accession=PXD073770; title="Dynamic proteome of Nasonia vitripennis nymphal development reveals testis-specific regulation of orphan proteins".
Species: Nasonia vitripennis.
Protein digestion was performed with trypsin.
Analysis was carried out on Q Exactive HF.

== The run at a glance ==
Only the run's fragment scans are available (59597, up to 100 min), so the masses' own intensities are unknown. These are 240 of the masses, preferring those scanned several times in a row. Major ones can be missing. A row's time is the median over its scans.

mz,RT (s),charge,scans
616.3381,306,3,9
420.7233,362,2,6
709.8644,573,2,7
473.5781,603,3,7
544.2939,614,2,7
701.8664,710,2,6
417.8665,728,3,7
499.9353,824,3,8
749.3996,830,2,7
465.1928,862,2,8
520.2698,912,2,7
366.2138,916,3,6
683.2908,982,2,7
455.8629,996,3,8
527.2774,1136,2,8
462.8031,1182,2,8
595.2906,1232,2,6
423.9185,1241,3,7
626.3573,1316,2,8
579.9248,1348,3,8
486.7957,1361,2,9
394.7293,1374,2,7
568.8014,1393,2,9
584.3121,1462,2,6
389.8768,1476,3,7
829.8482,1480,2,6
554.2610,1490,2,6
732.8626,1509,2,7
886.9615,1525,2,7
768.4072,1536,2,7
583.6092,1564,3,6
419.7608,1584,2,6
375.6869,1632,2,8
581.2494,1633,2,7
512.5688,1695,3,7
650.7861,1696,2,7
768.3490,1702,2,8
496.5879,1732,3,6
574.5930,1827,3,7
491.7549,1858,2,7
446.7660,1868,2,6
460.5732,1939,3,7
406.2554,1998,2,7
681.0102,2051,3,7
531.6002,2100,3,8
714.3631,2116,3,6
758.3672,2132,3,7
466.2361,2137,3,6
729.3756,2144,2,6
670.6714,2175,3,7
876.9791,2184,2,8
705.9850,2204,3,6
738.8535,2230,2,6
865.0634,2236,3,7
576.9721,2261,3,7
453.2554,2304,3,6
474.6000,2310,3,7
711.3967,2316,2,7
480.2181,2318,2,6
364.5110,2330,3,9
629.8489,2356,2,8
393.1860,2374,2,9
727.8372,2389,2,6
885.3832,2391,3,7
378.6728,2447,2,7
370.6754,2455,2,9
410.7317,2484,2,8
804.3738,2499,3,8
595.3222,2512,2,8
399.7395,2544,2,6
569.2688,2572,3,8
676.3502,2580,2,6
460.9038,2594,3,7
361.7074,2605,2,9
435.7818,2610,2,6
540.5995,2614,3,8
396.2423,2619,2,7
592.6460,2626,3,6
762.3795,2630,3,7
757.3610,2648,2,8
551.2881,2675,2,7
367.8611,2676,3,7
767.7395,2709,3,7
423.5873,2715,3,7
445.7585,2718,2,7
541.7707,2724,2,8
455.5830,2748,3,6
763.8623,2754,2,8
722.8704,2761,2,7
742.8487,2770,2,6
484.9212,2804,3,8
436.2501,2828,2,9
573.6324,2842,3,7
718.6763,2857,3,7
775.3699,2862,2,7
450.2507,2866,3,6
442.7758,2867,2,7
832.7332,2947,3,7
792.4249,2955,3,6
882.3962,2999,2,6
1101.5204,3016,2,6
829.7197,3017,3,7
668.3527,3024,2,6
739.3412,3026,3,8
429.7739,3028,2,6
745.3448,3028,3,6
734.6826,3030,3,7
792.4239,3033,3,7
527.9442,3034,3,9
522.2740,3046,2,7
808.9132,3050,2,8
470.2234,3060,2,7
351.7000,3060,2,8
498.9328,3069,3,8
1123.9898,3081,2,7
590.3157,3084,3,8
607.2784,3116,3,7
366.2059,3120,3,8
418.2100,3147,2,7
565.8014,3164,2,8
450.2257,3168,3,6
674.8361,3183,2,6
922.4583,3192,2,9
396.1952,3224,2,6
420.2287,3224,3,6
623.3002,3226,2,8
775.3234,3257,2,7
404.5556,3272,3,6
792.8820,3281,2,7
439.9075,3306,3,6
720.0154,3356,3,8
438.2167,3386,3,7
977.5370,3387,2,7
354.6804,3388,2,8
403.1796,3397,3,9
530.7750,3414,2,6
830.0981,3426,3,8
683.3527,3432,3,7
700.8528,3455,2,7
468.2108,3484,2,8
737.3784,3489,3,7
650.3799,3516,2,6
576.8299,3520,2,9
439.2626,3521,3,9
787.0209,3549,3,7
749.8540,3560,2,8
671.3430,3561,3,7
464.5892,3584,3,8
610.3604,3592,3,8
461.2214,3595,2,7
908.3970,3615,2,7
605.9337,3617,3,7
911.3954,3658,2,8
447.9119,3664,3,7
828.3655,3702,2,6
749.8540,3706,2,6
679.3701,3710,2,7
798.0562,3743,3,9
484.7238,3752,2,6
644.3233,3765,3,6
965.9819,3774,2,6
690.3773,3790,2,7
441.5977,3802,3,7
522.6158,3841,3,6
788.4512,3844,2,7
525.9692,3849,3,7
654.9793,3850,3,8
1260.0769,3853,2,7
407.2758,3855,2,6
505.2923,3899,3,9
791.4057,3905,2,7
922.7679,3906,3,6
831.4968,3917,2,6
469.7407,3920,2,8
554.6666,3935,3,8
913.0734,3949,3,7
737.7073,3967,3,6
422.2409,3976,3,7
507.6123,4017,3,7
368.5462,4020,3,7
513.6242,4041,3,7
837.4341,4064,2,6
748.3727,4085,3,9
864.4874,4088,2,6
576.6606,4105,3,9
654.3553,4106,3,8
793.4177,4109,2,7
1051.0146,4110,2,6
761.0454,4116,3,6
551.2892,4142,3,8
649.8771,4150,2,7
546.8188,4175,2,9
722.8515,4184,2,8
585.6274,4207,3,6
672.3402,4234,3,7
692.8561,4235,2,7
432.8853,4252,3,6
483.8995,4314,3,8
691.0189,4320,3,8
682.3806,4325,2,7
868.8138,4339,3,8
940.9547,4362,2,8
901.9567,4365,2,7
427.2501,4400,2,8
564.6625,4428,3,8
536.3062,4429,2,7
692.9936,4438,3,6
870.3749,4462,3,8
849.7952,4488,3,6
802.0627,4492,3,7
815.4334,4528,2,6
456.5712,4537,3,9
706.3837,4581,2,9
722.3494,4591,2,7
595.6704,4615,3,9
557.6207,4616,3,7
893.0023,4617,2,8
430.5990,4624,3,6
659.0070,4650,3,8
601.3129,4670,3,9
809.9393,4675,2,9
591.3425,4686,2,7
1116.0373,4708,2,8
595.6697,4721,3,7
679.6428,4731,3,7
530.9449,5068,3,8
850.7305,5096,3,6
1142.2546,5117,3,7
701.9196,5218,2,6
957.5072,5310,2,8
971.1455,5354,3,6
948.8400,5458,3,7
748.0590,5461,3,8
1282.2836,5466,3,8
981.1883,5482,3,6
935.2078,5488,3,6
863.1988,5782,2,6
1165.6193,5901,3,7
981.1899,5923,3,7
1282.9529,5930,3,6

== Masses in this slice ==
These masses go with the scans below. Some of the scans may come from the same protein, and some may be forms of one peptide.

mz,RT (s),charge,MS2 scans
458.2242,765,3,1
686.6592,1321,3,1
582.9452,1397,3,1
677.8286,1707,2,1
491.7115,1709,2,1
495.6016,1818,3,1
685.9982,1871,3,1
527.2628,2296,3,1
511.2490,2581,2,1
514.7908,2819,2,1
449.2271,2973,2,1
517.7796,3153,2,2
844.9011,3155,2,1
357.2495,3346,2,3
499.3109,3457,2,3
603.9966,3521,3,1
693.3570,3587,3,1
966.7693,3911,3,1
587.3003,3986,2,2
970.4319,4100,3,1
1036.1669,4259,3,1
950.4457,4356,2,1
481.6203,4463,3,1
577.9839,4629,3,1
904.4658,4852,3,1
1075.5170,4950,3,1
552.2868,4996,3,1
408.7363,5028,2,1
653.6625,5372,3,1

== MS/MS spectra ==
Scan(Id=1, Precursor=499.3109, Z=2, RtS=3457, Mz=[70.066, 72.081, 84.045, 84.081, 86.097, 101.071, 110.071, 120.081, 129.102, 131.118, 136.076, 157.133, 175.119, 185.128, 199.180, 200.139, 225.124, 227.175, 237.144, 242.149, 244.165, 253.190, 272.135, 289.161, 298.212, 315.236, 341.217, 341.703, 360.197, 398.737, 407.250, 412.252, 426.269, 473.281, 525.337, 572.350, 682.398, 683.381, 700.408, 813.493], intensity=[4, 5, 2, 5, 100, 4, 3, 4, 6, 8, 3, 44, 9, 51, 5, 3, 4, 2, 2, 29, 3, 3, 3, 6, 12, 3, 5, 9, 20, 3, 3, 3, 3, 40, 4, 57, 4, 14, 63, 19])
Leading candidate: ALIQVLANR 99%
Protein: Annexin (A0A7M7QYZ1)
Peak assignments: y1 = 175.119, y2 = 289.161, y3 = 360.197, y4 = 473.281, y4^2+ = 237.144, y5 = 572.350, y6 = 700.408, y7 = 813.493, y7^2+ = 407.250, b2 = 185.128, b3 = 298.212, b4 = 426.269, b5 = 525.337, y2-NH3 = 272.135, y6-NH3 = 683.381, y7-NH3^2+ = 398.737, a2 = 157.133, int(LI-CO) = 199.180, int(LI) = 227.175, int(IQ) = 242.149, int(IQV) = 341.217, int(QVLA) = 412.252, immonium V = 72.081, immonium Q-NH3 = 84.045, immonium L/I = 86.097, immonium Q = 101.071

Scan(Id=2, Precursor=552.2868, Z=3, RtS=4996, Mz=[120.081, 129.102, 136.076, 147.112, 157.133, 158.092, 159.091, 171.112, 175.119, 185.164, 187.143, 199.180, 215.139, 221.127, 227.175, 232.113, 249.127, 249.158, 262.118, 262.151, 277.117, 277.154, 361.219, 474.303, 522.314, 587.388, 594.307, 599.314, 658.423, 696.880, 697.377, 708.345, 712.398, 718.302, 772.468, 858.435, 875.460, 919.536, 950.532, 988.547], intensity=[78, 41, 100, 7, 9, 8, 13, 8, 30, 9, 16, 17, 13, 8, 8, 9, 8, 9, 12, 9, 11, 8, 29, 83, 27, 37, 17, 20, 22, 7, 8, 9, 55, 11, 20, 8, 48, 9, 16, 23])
Leading candidate: FGTDESVFNAILVSR 99%
Protein: Annexin (A0A7M7QYZ1)
Peak assignments: y1 = 175.119, y2 = 262.151, y3 = 361.219, y4 = 474.303, y5 = 587.388, y6 = 658.423, y7 = 772.468, y8 = 919.536, y1-NH3 = 158.092, b7-H2O = 718.302, immonium F = 120.081

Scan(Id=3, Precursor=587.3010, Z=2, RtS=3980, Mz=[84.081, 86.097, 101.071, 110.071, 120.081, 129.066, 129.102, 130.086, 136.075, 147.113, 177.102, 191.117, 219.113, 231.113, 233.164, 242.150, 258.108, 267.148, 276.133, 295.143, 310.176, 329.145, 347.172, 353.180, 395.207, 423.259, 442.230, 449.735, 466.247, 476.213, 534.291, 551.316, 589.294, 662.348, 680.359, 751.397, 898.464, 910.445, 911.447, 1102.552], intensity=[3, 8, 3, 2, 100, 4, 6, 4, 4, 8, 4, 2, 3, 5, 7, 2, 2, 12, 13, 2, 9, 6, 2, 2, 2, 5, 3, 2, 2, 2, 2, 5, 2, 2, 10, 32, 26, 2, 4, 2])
Leading candidate: AGFFAEQLYK 99%
Protein: Annexin (A0A7M7QYZ1)
Peak assignments: y1 = 147.113, y2 = 310.176, y3 = 423.259, y4 = 551.316, y5 = 680.359, y6 = 751.397, y7 = 898.464, y7^2+ = 449.735, y9 = 1102.552, b2 = 129.066, b3 = 276.133, y1-H2O = 129.102, y1-NH3 = 130.086, y4-NH3 = 534.291, y5-H2O = 662.348, a2 = 101.071, int(FA-CO) = 191.117, int(FA) = 219.113, int(QL) = 242.150, int(EQ) = 258.108, int(FF-CO) = 267.148, int(FF) = 295.143, int(AEQ) = 329.145, int(AEQL) = 442.230, int(FAEQ) = 476.213, immonium K-NH3 = 84.081, immonium L/I = 86.097, immonium F = 120.081, immonium Y = 136.075

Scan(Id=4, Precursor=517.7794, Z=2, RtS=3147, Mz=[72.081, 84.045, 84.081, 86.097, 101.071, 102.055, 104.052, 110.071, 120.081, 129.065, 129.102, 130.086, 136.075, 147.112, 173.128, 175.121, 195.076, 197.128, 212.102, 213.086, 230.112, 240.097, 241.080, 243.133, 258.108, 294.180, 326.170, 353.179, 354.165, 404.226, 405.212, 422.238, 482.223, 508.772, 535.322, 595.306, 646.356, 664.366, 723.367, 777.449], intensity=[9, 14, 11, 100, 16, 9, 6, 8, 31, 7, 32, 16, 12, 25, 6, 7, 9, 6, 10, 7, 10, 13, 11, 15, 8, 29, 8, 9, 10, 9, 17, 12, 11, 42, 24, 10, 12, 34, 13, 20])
Leading candidate: QEIEIQFK 99%
Protein: Annexin (A0A7M7QYZ1)
Peak assignments: y1 = 147.112, y2 = 294.180, y3 = 422.238, y4 = 535.322, y5 = 664.366, y6 = 777.449, b2 = 258.108, y1-H2O = 129.102, y1-NH3 = 130.086, y3-H2O = 404.226, y3-NH3 = 405.212, y5-H2O = 646.356, b2-H2O = 240.097, b2-NH3 = 241.080, b3-H2O = 353.179, b3-NH3 = 354.165, b4-H2O = 482.223, b5-H2O = 595.306, b6-H2O = 723.367, a1 = 101.071, a2 = 230.112, p-H2O^2+ = 508.772, int(EI) = 243.133, immonium E-H2O = 84.045, immonium K-NH3 = 84.081, immonium L/I = 86.097, immonium E = 102.055, immonium F = 120.081

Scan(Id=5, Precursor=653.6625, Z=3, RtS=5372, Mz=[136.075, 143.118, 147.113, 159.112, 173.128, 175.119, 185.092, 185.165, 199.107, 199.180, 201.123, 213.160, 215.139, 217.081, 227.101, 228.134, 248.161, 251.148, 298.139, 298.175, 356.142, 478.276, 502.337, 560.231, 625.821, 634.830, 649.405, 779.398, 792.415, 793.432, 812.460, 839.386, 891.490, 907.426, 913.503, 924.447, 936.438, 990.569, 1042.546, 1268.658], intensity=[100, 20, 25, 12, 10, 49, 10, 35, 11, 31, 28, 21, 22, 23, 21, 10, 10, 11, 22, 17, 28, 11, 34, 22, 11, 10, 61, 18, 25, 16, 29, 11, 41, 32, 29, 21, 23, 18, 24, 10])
Leading candidate: ESVFDIPEETYFTILR 99%
Protein: Microtubule-associated protein futsch (A0A7M7HGD8)
Peak assignments: y1 = 175.119, y4 = 502.337, y5 = 649.405, y6 = 812.460, y7 = 913.503, y8 = 1042.546, y10 = 1268.658, y10^2+ = 634.830, b2 = 217.081, y10-H2O^2+ = 625.821, b3-H2O = 298.139, b5-H2O = 560.231, int(PE-CO) = 199.107, int(TI) = 215.139, int(PE) = 227.101, int(PEE) = 356.142, immonium Y = 136.075

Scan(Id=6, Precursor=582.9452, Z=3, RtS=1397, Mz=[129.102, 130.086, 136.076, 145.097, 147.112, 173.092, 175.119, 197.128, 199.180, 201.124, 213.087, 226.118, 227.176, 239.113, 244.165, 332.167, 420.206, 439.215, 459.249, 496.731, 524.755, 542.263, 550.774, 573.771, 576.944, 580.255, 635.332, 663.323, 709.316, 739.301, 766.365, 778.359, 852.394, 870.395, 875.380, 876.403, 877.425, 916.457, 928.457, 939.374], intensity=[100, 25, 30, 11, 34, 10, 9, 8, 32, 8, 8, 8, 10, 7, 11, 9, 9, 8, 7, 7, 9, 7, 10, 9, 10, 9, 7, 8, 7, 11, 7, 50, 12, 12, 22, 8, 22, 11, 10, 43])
Leading candidate: EM[Oxidation]THELLVDDKDASK 90%
Protein: Microtubule-associated protein futsch (A0A7M7HGD8)
Peak assignments: y1 = 147.112, y4 = 420.206, y6 = 663.323, y6^2+ = 332.167, y7 = 778.359, y8 = 877.425, y8^2+ = 439.215, b7 = 870.395, y1-H2O = 129.102, y1-NH3 = 130.086, b2-CH4SO = 213.087, b6-H2O = 739.301, b7-H2O = 852.394, p-H2O^3+ = 576.944

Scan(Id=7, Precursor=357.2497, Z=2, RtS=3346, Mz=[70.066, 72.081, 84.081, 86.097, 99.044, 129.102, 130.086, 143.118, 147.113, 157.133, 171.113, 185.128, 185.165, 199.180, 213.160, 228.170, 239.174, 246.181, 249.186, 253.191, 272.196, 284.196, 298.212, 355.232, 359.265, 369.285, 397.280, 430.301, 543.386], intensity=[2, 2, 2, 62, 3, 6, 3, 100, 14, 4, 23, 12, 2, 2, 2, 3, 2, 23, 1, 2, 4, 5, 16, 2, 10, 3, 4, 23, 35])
Leading candidate: GLLAIVK 99%
Protein: Annexin (A0A7M7QYZ1)
Peak assignments: y1 = 147.113, y2 = 246.181, y3 = 359.265, y4 = 430.301, y5 = 543.386, y5^2+ = 272.196, b2 = 171.113, b3 = 284.196, b4 = 355.232, y1-H2O = 129.102, y1-NH3 = 130.086, y2-H2O = 228.170, a2 = 143.118, int(LA-CO) = 157.133, int(LA) = 185.128, int(IV-CO) = 185.165, int(IV) = 213.160, int(LLA) = 298.212, int(LAIV) = 397.280, immonium V = 72.081, immonium K-NH3 = 84.081, immonium L/I = 86.097

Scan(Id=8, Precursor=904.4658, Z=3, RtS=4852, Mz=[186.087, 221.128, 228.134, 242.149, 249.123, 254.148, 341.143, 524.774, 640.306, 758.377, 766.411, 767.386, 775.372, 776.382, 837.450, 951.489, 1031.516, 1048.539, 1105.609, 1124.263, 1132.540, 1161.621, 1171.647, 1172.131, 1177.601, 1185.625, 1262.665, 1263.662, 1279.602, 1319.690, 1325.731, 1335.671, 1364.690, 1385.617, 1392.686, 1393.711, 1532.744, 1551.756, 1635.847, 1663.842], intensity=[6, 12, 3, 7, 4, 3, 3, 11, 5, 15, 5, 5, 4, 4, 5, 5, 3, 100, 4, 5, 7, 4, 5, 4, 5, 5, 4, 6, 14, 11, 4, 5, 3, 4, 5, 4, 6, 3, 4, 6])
Leading candidate: NASESLRPGGYFIGTIPNAYELVSR 90%
Protein: mRNA cap guanine-N(7) methyltransferase (100118581, A0A7M7G3C9)
Peak assignments: y6 = 766.411, y7 = 837.450, y8 = 951.489, y9 = 1048.539, y9^2+ = 524.774, y10 = 1161.621, y11 = 1262.665, y12 = 1319.690, y23^2+ = 1263.662, b2 = 186.087, b7 = 758.377, b11 = 1132.540, b12 = 1279.602, b12^2+ = 640.306, b13 = 1392.686, b16 = 1663.842, y9-NH3 = 1031.516, b15-H2O = 1532.744, a13 = 1364.690, a16 = 1635.847

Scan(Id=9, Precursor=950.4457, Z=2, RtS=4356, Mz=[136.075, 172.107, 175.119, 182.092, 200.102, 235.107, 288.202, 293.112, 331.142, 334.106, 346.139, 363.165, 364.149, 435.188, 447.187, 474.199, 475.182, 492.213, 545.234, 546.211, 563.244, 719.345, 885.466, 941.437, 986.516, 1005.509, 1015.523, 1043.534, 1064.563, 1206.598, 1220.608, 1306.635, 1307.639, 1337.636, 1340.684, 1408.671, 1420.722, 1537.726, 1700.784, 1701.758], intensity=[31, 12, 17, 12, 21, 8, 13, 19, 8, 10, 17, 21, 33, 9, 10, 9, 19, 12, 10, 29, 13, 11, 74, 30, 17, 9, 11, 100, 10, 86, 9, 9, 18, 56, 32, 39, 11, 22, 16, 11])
Leading candidate: QAYEAMYGTPLEEELR 99%
Protein: Annexin (A0A7M7QYZ1)
Peak assignments: y1 = 175.119, y2 = 288.202, y7 = 885.466, y8 = 986.516, y9 = 1043.534, y10 = 1206.598, y11 = 1337.636, y12 = 1408.671, y13 = 1537.726, y14 = 1700.784, b2 = 200.102, b3 = 363.165, b5 = 563.244, b2-H2O = 182.092, b3-NH3 = 346.139, b4-H2O = 474.199, b4-NH3 = 475.182, b5-H2O = 545.234, a2 = 172.107, p-H2O^2+ = 941.437, int(AY) = 235.107, int(YE) = 293.112, int(AYE) = 364.149, int(AYEA) = 435.188, immonium Y = 136.075

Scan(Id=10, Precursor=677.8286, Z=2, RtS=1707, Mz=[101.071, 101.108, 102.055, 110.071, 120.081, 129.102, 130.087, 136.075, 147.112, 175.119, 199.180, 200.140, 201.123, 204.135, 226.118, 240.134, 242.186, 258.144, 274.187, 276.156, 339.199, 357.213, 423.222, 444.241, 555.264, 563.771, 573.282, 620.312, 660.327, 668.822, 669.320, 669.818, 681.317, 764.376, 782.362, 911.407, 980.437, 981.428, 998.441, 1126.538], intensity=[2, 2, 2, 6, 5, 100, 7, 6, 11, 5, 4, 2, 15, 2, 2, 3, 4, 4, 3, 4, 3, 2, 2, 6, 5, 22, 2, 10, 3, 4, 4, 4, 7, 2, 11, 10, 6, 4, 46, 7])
Leading candidate: DLKSETSGNFEK 99%
Protein: Annexin (A0A7M7QYZ1)
Peak assignments: y1 = 147.112, y2 = 276.156, y3 = 423.222, y6 = 681.317, y7 = 782.362, y8 = 911.407, y9 = 998.441, y10 = 1126.538, y10^2+ = 563.771, y11^2+ = 620.312, b3 = 357.213, b4 = 444.241, b5 = 573.282, y1-H2O = 129.102, y1-NH3 = 130.087, y2-H2O = 258.144, y9-H2O = 980.437, y10-NH3^2+ = 555.264, b3-H2O = 339.199, a2 = 201.123, p-H2O^2+ = 668.822, p-NH3^2+ = 669.320, int(LK) = 242.186, immonium K = 101.108, immonium E = 102.055, immonium F = 120.081, p-NH3^2+ isotope = 669.818

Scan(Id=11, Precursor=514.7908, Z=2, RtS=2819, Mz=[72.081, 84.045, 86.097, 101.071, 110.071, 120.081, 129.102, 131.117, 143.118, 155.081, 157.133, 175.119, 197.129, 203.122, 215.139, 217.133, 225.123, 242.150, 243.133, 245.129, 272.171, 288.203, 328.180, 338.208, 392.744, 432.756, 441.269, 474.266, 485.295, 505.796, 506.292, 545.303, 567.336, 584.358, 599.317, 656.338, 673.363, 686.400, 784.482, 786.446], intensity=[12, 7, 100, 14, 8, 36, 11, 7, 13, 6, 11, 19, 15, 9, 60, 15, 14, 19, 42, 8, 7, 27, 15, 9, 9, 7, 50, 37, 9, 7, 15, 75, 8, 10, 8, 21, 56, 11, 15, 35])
Leading candidate: ELLQAGELR 99%
Protein: Annexin (A0A7M7QYZ1)
Peak assignments: y1 = 175.119, y2 = 288.203, y4 = 474.266, y5 = 545.303, y6 = 673.363, y7 = 786.446, b2 = 243.133, y6-NH3 = 656.338, y6-H2O^2+ = 328.180, b2-H2O = 225.123, b3-H2O = 338.208, a2 = 215.139, int(LQ) = 242.150, immonium E-H2O = 84.045, immonium L/I = 86.097, immonium Q = 101.071

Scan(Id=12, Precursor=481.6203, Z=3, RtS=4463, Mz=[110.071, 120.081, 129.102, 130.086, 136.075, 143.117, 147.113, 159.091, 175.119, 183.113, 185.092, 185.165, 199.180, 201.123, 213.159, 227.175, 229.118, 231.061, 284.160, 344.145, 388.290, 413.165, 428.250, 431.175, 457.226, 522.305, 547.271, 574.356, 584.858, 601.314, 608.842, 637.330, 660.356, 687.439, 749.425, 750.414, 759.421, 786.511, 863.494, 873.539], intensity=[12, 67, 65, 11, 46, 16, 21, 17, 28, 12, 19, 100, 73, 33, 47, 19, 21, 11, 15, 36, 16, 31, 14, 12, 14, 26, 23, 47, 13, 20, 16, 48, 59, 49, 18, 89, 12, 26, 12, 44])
Leading candidate: IIDDLSVIADKLK 99%
Protein: Microtubule-associated protein futsch (A0A7M7HGD8)
Peak assignments: y1 = 147.113, y3 = 388.290, y5 = 574.356, y6 = 687.439, y7 = 786.511, y8 = 873.539, y11^2+ = 608.842, b2 = 227.175, b4 = 457.226, y1-H2O = 129.102, y1-NH3 = 130.086, a2 = 199.180, int(IDD) = 344.145, int(IADK) = 428.250, int(DDLS) = 431.175

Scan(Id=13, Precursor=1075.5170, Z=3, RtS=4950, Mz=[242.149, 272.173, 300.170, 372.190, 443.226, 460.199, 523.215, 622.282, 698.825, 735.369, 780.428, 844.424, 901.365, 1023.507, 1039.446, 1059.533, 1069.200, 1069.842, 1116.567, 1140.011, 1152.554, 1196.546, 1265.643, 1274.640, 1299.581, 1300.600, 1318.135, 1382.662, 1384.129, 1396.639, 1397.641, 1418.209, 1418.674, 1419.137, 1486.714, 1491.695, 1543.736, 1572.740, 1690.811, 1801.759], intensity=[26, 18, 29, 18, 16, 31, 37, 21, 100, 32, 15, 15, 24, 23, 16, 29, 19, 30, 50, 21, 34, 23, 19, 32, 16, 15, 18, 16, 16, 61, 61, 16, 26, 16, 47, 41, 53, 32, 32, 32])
Leading candidate: QIFAEYQNITGHDIEQAIENEFSGDVKK selected as M+1 40% / Q[Deamidated]IFAEYQNITGHDIEQAIENEFSGDVKK 35% / QIFAEYQN[Deamidated]ITGHDIEQAIENEFSGDVKK 5%
Protein: Annexin (A0A7M7QYZ1), if the peptide is right
Peak assignments under the best match: y7 = 780.428, y9 = 1023.507, y10 = 1152.554, y11 = 1265.643, y23^2+ = 1318.135, y24^2+ = 1382.662, y26^2+ = 1491.695, b2 = 242.149, b3-NH3 = 372.190, b4-NH3 = 443.226, p-H2O^3+ = 1069.200

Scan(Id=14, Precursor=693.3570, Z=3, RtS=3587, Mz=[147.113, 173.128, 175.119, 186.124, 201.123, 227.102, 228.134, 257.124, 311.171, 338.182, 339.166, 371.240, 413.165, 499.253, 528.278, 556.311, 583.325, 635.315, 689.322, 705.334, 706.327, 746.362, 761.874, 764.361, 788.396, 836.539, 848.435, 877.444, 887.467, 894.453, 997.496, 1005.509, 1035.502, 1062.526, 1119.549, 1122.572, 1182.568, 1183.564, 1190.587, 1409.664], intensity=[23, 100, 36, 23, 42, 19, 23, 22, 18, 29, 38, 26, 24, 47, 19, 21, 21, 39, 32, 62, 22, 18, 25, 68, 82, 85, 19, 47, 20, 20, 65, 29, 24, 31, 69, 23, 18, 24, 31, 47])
Leading candidate: TVQQVLPEGEPDEFSFKK 90%
Protein: Microtubule-associated protein futsch (A0A7M7HGD8)
Peak assignments: y1 = 147.113, y8 = 997.496, y8^2+ = 499.253, y10 = 1183.564, y12 = 1409.664, y12^2+ = 705.334, y13^2+ = 761.874, b2 = 201.123, b5 = 556.311, b3-H2O = 311.171, a2 = 173.128, int(PEGE) = 413.165
Likely also present: M[Oxidation]IKNDAVVAGGGAIEMELSR (3+), giving y1 = 175.119, y5 = 635.315, y6 = 764.361, b7 = 788.396, y7 = 877.444, b8 = 887.467, y9 = 1005.509, y10 = 1062.526, y11 = 1119.549, y12 = 1190.587

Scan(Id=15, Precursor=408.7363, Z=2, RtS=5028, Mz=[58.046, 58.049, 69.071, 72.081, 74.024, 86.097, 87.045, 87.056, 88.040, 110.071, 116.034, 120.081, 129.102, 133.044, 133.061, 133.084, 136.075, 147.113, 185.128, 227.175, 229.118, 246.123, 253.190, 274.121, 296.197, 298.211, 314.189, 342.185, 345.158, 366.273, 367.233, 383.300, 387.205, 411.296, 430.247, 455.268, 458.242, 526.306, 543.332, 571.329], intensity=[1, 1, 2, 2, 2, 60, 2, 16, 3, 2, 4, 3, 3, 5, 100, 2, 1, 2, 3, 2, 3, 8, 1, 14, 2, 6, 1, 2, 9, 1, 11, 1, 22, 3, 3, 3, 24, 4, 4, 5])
Leading candidate: C[Carbamidomethyl]LLALIN 90%
Protein: Annexin (A0A7M7QYZ1)
Peak assignments: y1 = 133.061, b2 = 274.121, b3 = 387.205, b4 = 458.242, b5 = 571.329, y1-NH3 = 116.034, y2-NH3 = 229.118, a1 = 133.044, a2 = 246.123, a4 = 430.247, a5 = 543.332, int(LA) = 185.128, int(LL) = 227.175, int(LLA) = 298.211, int(LLAL) = 411.296, immonium L/I = 86.097, immonium N = 87.056

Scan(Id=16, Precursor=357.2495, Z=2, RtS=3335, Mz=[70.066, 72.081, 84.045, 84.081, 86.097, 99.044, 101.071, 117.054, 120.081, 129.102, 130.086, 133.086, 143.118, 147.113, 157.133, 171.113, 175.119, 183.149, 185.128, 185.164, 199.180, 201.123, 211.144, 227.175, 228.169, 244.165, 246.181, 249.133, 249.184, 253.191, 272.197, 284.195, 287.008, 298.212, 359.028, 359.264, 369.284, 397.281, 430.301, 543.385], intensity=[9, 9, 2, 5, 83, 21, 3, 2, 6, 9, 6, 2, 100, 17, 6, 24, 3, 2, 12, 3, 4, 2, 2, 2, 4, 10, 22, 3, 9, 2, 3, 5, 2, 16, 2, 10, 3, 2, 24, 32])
Same precursor as scan 7 and at about the same time. Shared peaks include that scan's b2, b3, y1, y2, y3, y4, y5 and y5^2+.
Leading candidate: GLLAIVK 98%
Protein: Annexin (A0A7M7QYZ1)
Peak assignments: y1 = 147.113, y2 = 246.181, y3 = 359.264, y4 = 430.301, y5 = 543.385, y5^2+ = 272.197, b2 = 171.113, b3 = 284.195, y1-H2O = 129.102, y1-NH3 = 130.086, y2-H2O = 228.169, a2 = 143.118, int(LA-CO) = 157.133, int(LA) = 185.128, int(LL-CO) = 199.180, int(LL) = 227.175, int(LLA) = 298.212, int(LAIV) = 397.281, immonium V = 72.081, immonium K-NH3 = 84.081, immonium L/I = 86.097

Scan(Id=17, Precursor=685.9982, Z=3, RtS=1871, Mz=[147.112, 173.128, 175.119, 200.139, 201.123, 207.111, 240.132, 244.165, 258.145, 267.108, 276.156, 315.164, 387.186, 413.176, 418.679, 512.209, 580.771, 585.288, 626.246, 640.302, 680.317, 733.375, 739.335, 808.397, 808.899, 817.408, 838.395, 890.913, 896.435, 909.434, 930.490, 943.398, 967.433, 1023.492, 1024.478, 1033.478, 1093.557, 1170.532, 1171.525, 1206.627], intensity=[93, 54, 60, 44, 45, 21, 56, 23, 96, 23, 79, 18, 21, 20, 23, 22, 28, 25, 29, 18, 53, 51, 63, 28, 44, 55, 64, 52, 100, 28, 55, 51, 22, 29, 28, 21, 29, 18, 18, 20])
Leading candidate: STDHANLVANHYNTLEEK 99%
Protein: mRNA cap guanine-N(7) methyltransferase (100118581, A0A7M7G3C9)
Peak assignments: y1 = 147.112, y2 = 276.156, y6 = 733.375, y7 = 896.435, y8 = 1033.478, y14^2+ = 808.397, b5 = 512.209, b6 = 626.246, b7 = 739.335, b8 = 838.395, b9 = 909.434, b10 = 1023.492, b11^2+ = 580.771, b16^2+ = 890.913, y2-H2O = 258.145, y3-H2O = 387.186, p-NH3^3+ = 680.317, y14^2+ isotope = 808.899

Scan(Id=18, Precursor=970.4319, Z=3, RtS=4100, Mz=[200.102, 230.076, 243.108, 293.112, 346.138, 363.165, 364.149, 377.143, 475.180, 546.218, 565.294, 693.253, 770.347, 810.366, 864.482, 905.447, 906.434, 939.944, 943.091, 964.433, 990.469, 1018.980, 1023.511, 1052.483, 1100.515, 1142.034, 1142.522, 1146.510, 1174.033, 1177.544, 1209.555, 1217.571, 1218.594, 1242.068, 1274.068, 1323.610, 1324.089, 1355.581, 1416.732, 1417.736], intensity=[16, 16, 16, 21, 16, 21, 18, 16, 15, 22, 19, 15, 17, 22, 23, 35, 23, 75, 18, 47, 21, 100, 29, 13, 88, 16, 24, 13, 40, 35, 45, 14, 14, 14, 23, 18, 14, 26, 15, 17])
Leading candidate: QAYEAM[Oxidation]YGTPLEEELRSDTSGNFER 90%
Protein: Annexin (A0A7M7QYZ1)
Peak assignments: y7 = 810.366, y13^2+ = 770.347, y16^2+ = 939.944, y17^2+ = 990.469, y18^2+ = 1018.980, y19^2+ = 1100.515, y20^2+ = 1174.033, y21^2+ = 1209.555, y22^2+ = 1274.068, y23^2+ = 1355.581, b2 = 200.102, b3 = 363.165, y20-CH4SO^2+ = 1142.034, y21-CH4SO^2+ = 1177.544, y22-CH4SO^2+ = 1242.068, b3-NH3 = 346.138, b4-NH3 = 475.180, b5-NH3 = 546.218, b6-NH3 = 693.253, p-H2O^3+ = 964.433, int(YE) = 293.112, int(AYE) = 364.149

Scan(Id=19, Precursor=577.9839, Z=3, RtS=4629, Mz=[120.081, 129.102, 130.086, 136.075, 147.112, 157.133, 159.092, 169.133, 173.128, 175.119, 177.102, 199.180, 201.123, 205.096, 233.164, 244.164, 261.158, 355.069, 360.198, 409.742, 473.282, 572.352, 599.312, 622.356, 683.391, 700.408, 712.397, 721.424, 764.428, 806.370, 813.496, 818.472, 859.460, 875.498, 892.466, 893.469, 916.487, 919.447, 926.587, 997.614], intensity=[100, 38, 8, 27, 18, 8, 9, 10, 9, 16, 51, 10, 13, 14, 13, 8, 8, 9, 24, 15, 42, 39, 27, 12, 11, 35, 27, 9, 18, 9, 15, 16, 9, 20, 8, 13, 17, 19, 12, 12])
Against scan 1, this peptide measures about 734.32 Da heavier. The peaks in common include scan 1's y1, y3, y4, y5, y6 and y7. Shifted by that mass: scan 1's b2 to 919.447 (b9 here).
Leading candidate: GFGTDEKALIQVLANR 99%
Protein: Annexin (A0A7M7QYZ1)
Peak assignments: y1 = 175.119, y3 = 360.198, y4 = 473.282, y5 = 572.352, y6 = 700.408, y7 = 813.496, y8 = 926.587, y9 = 997.614, y14^2+ = 764.428, b2 = 205.096, b8 = 806.370, b9 = 919.447, y6-NH3 = 683.391, a2 = 177.102, immonium F = 120.081
Likely also present: IAREEIFGPVQSIFK (3+), giving y1 = 147.112, b5 = 599.312, y5 = 622.356, b6 = 712.397, y6 = 721.424, y7 = 818.472, b7 = 859.460, y8 = 875.498, b8 = 916.487

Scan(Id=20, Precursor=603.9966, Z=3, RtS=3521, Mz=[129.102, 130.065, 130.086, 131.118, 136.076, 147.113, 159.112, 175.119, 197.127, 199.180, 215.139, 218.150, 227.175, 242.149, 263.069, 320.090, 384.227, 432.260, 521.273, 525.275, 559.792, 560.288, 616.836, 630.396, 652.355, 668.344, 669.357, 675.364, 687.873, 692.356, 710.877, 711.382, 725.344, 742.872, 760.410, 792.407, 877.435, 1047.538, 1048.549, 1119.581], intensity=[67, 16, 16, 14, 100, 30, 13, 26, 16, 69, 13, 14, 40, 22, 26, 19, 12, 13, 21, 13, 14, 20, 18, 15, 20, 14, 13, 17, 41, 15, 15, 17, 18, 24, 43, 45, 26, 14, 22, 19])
Leading candidate: LLVAM[Oxidation]MRPLPQYYAK 50% / LLVAMM[Oxidation]RPLPQYYAK 40%
Protein: Annexin (A0A7M7QYZ1)
Peak assignments under the best match: y1 = 147.113, y2 = 218.150, y12^2+ = 742.872, y13^2+ = 792.407, b2 = 227.175, y1-H2O = 129.102, y1-NH3 = 130.086, y12-CH4SO^2+ = 710.877, y13-CH4SO^2+ = 760.410, a2 = 199.180, immonium Y = 136.076, y12-CH4SO^2+ isotope = 711.382

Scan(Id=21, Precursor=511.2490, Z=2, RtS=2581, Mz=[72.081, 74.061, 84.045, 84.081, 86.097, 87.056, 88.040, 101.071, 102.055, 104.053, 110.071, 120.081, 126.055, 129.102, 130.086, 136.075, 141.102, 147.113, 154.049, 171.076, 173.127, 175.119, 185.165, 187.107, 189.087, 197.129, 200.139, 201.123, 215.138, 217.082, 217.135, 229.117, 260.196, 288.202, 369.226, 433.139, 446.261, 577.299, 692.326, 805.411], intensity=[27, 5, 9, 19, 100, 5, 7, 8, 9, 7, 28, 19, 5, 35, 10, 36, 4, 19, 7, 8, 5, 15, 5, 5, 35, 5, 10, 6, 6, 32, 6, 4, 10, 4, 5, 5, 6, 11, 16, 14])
Leading candidate: SEIDMGEIK 99%
Protein: Annexin (A0A7M7QYZ1)
Peak assignments: y1 = 147.113, y2 = 260.196, y4 = 446.261, y5 = 577.299, y6 = 692.326, y7 = 805.411, b2 = 217.082, y1-H2O = 129.102, y1-NH3 = 130.086, a2 = 189.087, int(ID-CO) = 201.123, int(ID) = 229.117, int(DMGE) = 433.139, immonium E-H2O = 84.045, immonium K-NH3 = 84.081, immonium L/I = 86.097, immonium D = 88.040, immonium E = 102.055, immonium M = 104.053

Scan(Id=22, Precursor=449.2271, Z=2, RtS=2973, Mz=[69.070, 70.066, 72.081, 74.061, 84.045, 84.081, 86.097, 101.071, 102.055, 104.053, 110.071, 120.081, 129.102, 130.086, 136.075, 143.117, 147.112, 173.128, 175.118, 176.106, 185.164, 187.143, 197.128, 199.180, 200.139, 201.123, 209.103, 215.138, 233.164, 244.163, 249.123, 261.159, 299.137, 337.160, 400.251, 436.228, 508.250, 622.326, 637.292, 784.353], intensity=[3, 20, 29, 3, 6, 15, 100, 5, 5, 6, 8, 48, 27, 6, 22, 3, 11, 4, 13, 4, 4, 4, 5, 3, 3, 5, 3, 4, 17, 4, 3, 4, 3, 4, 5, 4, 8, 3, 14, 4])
Leading candidate: IFEGFER 60%
Protein: Microtubule-associated protein futsch (A0A7M7HGD8), if the peptide is right
Peak assignments: y1 = 175.118, y4 = 508.250, y5 = 637.292, y6 = 784.353, b2 = 261.159, a2 = 233.164, immonium E-H2O = 84.045, immonium L/I = 86.097, immonium E = 102.055, immonium F = 120.081

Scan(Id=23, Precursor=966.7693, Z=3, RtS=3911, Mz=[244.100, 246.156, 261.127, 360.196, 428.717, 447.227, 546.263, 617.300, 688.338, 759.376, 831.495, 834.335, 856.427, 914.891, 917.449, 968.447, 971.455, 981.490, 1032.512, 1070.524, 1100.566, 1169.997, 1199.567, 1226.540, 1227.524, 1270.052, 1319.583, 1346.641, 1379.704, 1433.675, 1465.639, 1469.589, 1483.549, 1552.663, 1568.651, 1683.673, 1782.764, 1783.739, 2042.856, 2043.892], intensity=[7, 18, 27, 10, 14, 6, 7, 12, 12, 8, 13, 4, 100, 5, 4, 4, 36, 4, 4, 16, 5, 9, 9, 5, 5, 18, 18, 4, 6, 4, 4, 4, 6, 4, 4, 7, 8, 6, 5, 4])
Leading candidate: LM[Oxidation]VSLC[Carbamidomethyl]C[Carbamidomethyl]ANRDESFEVDPAAAANDAR 99%
Protein: Annexin (A0A7M7QYZ1)
Peak assignments: y2 = 246.156, y5 = 546.263, y6 = 617.300, y7 = 688.338, y8 = 759.376, y9 = 856.427, y9^2+ = 428.717, y10 = 971.455, y11 = 1070.524, y12 = 1199.567, y13 = 1346.641, y14 = 1433.675, y21^2+ = 1169.997, y22^2+ = 1226.540, y23^2+ = 1270.052, y24^2+ = 1319.583, b2 = 261.127, b3 = 360.196, b4 = 447.227, b12 = 1465.639, b13 = 1552.663, b15^2+ = 914.891, b17 = 2042.856

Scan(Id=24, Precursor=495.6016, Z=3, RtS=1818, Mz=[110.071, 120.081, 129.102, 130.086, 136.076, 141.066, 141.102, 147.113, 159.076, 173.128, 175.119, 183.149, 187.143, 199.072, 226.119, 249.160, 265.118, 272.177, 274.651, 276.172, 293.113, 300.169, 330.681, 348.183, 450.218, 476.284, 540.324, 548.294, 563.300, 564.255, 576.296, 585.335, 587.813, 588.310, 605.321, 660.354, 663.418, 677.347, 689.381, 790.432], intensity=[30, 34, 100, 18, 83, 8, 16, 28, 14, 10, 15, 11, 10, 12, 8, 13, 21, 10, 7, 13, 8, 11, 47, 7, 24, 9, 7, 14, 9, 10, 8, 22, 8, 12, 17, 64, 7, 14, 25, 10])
Leading candidate: KNPAHFLLSTNDK 90%
Protein: Serine/threonine-protein phosphatase 2A 55 kDa regulatory subunit B (100124058, A0A7M7G8I5)
Peak assignments: y1 = 147.113, y6 = 677.347, y7 = 790.432, b5 = 548.294, b5^2+ = 274.651, b6^2+ = 348.183, y1-H2O = 129.102, y1-NH3 = 130.086, b2-NH3 = 226.119, immonium H = 110.071, immonium F = 120.081

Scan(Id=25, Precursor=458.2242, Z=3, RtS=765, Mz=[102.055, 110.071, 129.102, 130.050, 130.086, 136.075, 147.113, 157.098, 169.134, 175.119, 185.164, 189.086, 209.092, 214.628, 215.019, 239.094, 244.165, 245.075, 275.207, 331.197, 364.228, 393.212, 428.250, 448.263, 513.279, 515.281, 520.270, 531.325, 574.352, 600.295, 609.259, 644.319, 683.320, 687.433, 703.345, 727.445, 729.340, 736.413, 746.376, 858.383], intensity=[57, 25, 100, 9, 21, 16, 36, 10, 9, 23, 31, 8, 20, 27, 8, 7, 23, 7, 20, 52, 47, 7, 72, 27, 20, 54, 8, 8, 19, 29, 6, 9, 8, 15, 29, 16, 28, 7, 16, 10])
Leading candidate: KLNEDEESPPSK 99%
Protein: mRNA cap guanine-N(7) methyltransferase (100118581, A0A7M7G3C9)
Peak assignments: y1 = 147.113, y3 = 331.197, y4 = 428.250, y4^2+ = 214.628, y5 = 515.281, y6 = 644.319, b5 = 600.295, b6 = 729.340, b7 = 858.383, y1-H2O = 129.102, y1-NH3 = 130.086, y3-H2O^2+ = 157.098, immonium E = 102.055

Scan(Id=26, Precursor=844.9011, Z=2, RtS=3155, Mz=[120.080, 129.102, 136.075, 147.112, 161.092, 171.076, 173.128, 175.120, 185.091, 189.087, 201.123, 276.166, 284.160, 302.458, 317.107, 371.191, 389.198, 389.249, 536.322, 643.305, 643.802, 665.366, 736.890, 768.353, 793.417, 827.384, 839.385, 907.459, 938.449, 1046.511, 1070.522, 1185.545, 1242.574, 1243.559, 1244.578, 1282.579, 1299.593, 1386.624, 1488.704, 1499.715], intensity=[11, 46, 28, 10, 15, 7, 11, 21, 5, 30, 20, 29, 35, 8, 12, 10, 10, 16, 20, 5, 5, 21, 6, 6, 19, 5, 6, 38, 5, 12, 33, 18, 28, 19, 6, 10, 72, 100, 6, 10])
Leading candidate: TSISGGDYNQEFITR selected as M+1 99%
Protein: Microtubule-associated protein futsch (A0A7M7HGD8)
Peak assignments: y1 = 175.120, y2 = 276.166, y3 = 389.249, y4 = 536.322, y5 = 665.366, y6 = 793.417, y7 = 907.459, y8 = 1070.522, y9 = 1185.545, y10 = 1242.574, y11 = 1299.593, y12 = 1386.624, y13 = 1499.715, b2 = 189.087, b4 = 389.198, y11-NH3 = 1282.579, b2-H2O = 171.076, b3-H2O = 284.160, b4-H2O = 371.191, a2 = 161.092, int(SI-CO) = 173.128, int(SI) = 201.123, int(SGGD) = 317.107, immonium F = 120.080, immonium Y = 136.075

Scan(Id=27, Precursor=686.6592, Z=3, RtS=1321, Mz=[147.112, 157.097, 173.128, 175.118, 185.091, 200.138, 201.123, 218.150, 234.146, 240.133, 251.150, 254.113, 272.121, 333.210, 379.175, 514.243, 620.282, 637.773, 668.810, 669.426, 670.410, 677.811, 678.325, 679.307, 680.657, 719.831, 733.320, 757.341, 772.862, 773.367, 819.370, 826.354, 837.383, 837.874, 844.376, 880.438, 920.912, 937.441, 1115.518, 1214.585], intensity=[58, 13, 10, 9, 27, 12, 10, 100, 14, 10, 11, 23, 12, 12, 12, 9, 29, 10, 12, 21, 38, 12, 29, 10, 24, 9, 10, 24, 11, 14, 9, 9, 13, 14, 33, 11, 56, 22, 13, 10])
Leading candidate: SPSIEKEGATDVSHSEADAK 99%
Protein: Microtubule-associated protein futsch (A0A7M7HGD8)
Peak assignments: y1 = 147.112, y2 = 218.150, y6 = 620.282, y7 = 757.341, y7^2+ = 379.175, y8 = 844.376, y15^2+ = 772.862, y16^2+ = 837.383, y18^2+ = 937.441, b2 = 185.091, b3 = 272.121, b5 = 514.243, b11 = 1115.518, b12 = 1214.585, b14^2+ = 719.831, b18^2+ = 920.912, y2-H2O = 200.138, y2-NH3 = 201.123, y8-H2O = 826.354, b3-H2O = 254.113, b16-NH3^2+ = 819.370, a2 = 157.097, p-H2O^3+ = 680.657, y15^2+ isotope = 773.367

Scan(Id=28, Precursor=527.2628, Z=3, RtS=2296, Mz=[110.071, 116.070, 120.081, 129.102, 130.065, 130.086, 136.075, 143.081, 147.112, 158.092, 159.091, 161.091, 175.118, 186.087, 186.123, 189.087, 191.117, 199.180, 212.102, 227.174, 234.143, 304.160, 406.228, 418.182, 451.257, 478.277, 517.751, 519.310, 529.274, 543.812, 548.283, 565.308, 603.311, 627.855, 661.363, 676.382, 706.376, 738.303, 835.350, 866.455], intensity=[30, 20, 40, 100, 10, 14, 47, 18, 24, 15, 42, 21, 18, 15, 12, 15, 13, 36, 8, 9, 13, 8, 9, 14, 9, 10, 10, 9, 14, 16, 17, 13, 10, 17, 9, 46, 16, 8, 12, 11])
Leading candidate: STWNAEGKPEFVKS 90%
Protein: mRNA cap guanine-N(7) methyltransferase (100118581, A0A7M7G3C9)
Peak assignments: y2 = 234.143, y6 = 706.376, y11^2+ = 603.311, b2 = 189.087, a2 = 161.091, immonium F = 120.081, immonium W = 159.091

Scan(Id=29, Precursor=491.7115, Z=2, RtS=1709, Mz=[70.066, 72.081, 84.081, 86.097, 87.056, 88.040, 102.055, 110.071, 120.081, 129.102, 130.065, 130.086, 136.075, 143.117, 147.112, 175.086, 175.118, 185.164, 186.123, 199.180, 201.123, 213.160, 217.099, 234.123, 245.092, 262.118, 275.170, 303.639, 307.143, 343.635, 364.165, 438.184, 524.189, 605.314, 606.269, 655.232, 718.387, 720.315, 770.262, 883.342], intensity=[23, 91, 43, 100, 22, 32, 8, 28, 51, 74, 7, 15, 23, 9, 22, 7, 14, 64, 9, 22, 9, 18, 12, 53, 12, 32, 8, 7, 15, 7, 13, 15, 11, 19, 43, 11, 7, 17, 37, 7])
Leading candidate: VLDMC[Carbamidomethyl]C[Carbamidomethyl]GK 99%
Protein: mRNA cap guanine-N(7) methyltransferase (100118581, A0A7M7G3C9)
Peak assignments: y1 = 147.112, y3 = 364.165, y4 = 524.189, y5 = 655.232, y6 = 770.262, y7 = 883.342, b2 = 213.160, y1-H2O = 129.102, y1-NH3 = 130.086, y2-H2O = 186.123, a2 = 185.164, immonium V = 72.081, immonium K-NH3 = 84.081, immonium L/I = 86.097, immonium D = 88.040

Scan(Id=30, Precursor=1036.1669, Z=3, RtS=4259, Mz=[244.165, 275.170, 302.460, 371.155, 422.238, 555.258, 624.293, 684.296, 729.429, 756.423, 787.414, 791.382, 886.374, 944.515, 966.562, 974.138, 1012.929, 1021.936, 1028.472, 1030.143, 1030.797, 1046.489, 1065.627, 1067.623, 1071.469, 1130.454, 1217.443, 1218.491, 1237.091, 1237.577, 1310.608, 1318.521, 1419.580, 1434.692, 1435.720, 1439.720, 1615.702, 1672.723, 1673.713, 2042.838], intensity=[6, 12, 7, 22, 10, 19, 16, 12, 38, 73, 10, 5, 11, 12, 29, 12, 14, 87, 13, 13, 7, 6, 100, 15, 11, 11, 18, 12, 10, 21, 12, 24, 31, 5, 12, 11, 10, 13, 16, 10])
Leading candidate: ADGNKFGNEIYSVEFSC[Carbamidomethyl]DKTNPPLFGAK selected as M+1 90%
Protein: mRNA cap guanine-N(7) methyltransferase (100118581, A0A7M7G3C9)
Peak assignments: y3 = 275.170, y4 = 422.238, y7 = 729.429, y9 = 944.515, y13 = 1434.692, y14^2+ = 791.382, y22^2+ = 1237.091, y23^2+ = 1310.608, b10 = 1046.489, b10-H2O = 1028.472, p-NH3^3+ = 1030.143

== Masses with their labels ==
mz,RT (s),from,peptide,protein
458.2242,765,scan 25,KLNEDEESPPSK,mRNA cap guanine-N(7) methyltransferase (A0A7M7G3C9)
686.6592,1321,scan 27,SPSIEKEGATDVSHSEADAK,Microtubule-associated protein futsch (A0A7M7HGD8)
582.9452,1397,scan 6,EM[Oxidation]THELLVDDKDASK,Microtubule-associated protein futsch (A0A7M7HGD8)
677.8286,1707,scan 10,DLKSETSGNFEK,Annexin (A0A7M7QYZ1)
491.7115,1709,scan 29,VLDMC[Carbamidomethyl]C[Carbamidomethyl]GK,mRNA cap guanine-N(7) methyltransferase (A0A7M7G3C9)
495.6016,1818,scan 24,KNPAHFLLSTNDK,Serine/threonine-protein phosphatase 2A 55 kDa regulatory subunit B (A0A7M7G8I5)
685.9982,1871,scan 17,STDHANLVANHYNTLEEK,mRNA cap guanine-N(7) methyltransferase (A0A7M7G3C9)
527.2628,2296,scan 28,STWNAEGKPEFVKS,mRNA cap guanine-N(7) methyltransferase (A0A7M7G3C9)
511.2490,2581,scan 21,SEIDMGEIK,Annexin (A0A7M7QYZ1)
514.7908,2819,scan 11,ELLQAGELR,Annexin (A0A7M7QYZ1)
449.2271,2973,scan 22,IFEGFER (uncertain),"Microtubule-associated protein futsch (A0A7M7HGD8), if the peptide is right"
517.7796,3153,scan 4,QEIEIQFK,Annexin (A0A7M7QYZ1)
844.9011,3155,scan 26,TSISGGDYNQEFITR selected as M+1,Microtubule-associated protein futsch (A0A7M7HGD8)
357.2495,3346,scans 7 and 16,GLLAIVK,Annexin (A0A7M7QYZ1)
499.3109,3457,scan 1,ALIQVLANR,Annexin (A0A7M7QYZ1)
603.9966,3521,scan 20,LLVAM[Oxidation]MRPLPQYYAK (site uncertain),Annexin (A0A7M7QYZ1)
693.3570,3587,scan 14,TVQQVLPEGEPDEFSFKK,Microtubule-associated protein futsch (A0A7M7HGD8)
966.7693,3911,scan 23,LM[Oxidation]VSLC[Carbamidomethyl]C[Carbamidomethyl]ANRDESFEVDPAAAANDAR,Annexin (A0A7M7QYZ1)
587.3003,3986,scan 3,AGFFAEQLYK,Annexin (A0A7M7QYZ1)
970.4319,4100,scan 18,QAYEAM[Oxidation]YGTPLEEELRSDTSGNFER,Annexin (A0A7M7QYZ1)
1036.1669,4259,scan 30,ADGNKFGNEIYSVEFSC[Carbamidomethyl]DKTNPPLFGAK selected as M+1,mRNA cap guanine-N(7) methyltransferase (A0A7M7G3C9)
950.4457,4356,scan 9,QAYEAMYGTPLEEELR,Annexin (A0A7M7QYZ1)
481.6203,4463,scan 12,IIDDLSVIADKLK,Microtubule-associated protein futsch (A0A7M7HGD8)
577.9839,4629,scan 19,GFGTDEKALIQVLANR,Annexin (A0A7M7QYZ1)
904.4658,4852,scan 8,NASESLRPGGYFIGTIPNAYELVSR,mRNA cap guanine-N(7) methyltransferase (A0A7M7G3C9)
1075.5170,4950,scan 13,QIFAEYQNITGHDIEQAIENEFSGDVKK selected as M+1 (only a guess),"Annexin (A0A7M7QYZ1), if the peptide is right"
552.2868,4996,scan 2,FGTDESVFNAILVSR,Annexin (A0A7M7QYZ1)
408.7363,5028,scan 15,C[Carbamidomethyl]LLALIN,Annexin (A0A7M7QYZ1)
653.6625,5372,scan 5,ESVFDIPEETYFTILR,Microtubule-associated protein futsch (A0A7M7HGD8)

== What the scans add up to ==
- Scans 1, 2, 3, 4, 7, 9, 10, 11, 15, 16, 18, 19, 20, 21 and 23: 14 peptides of Annexin (A0A7M7QYZ1). These scans cover residues 32-47, 53-60, 70-96, 129-203, 238-244, 250-259, 279-287 and 313-319 of its 319 residues. Scan 13 may belong here too.
- Scans 5, 6, 12, 14, 26 and 27: 6 peptides of Microtubule-associated protein futsch (A0A7M7HGD8). These scans cover residues 1869-1884, 2280-2312, 3128-3142, 4728-4742 and 5103-5120 of its 5421 residues. Scan 22 may belong here too.
- Scans 8, 17, 25, 28, 29 and 30: 6 peptides of mRNA cap guanine-N(7) methyltransferase (100118581, A0A7M7G3C9). These scans cover residues 55-66, 104-121, 165-172, 266-290, 294-321 and 439-452 of its 452 residues.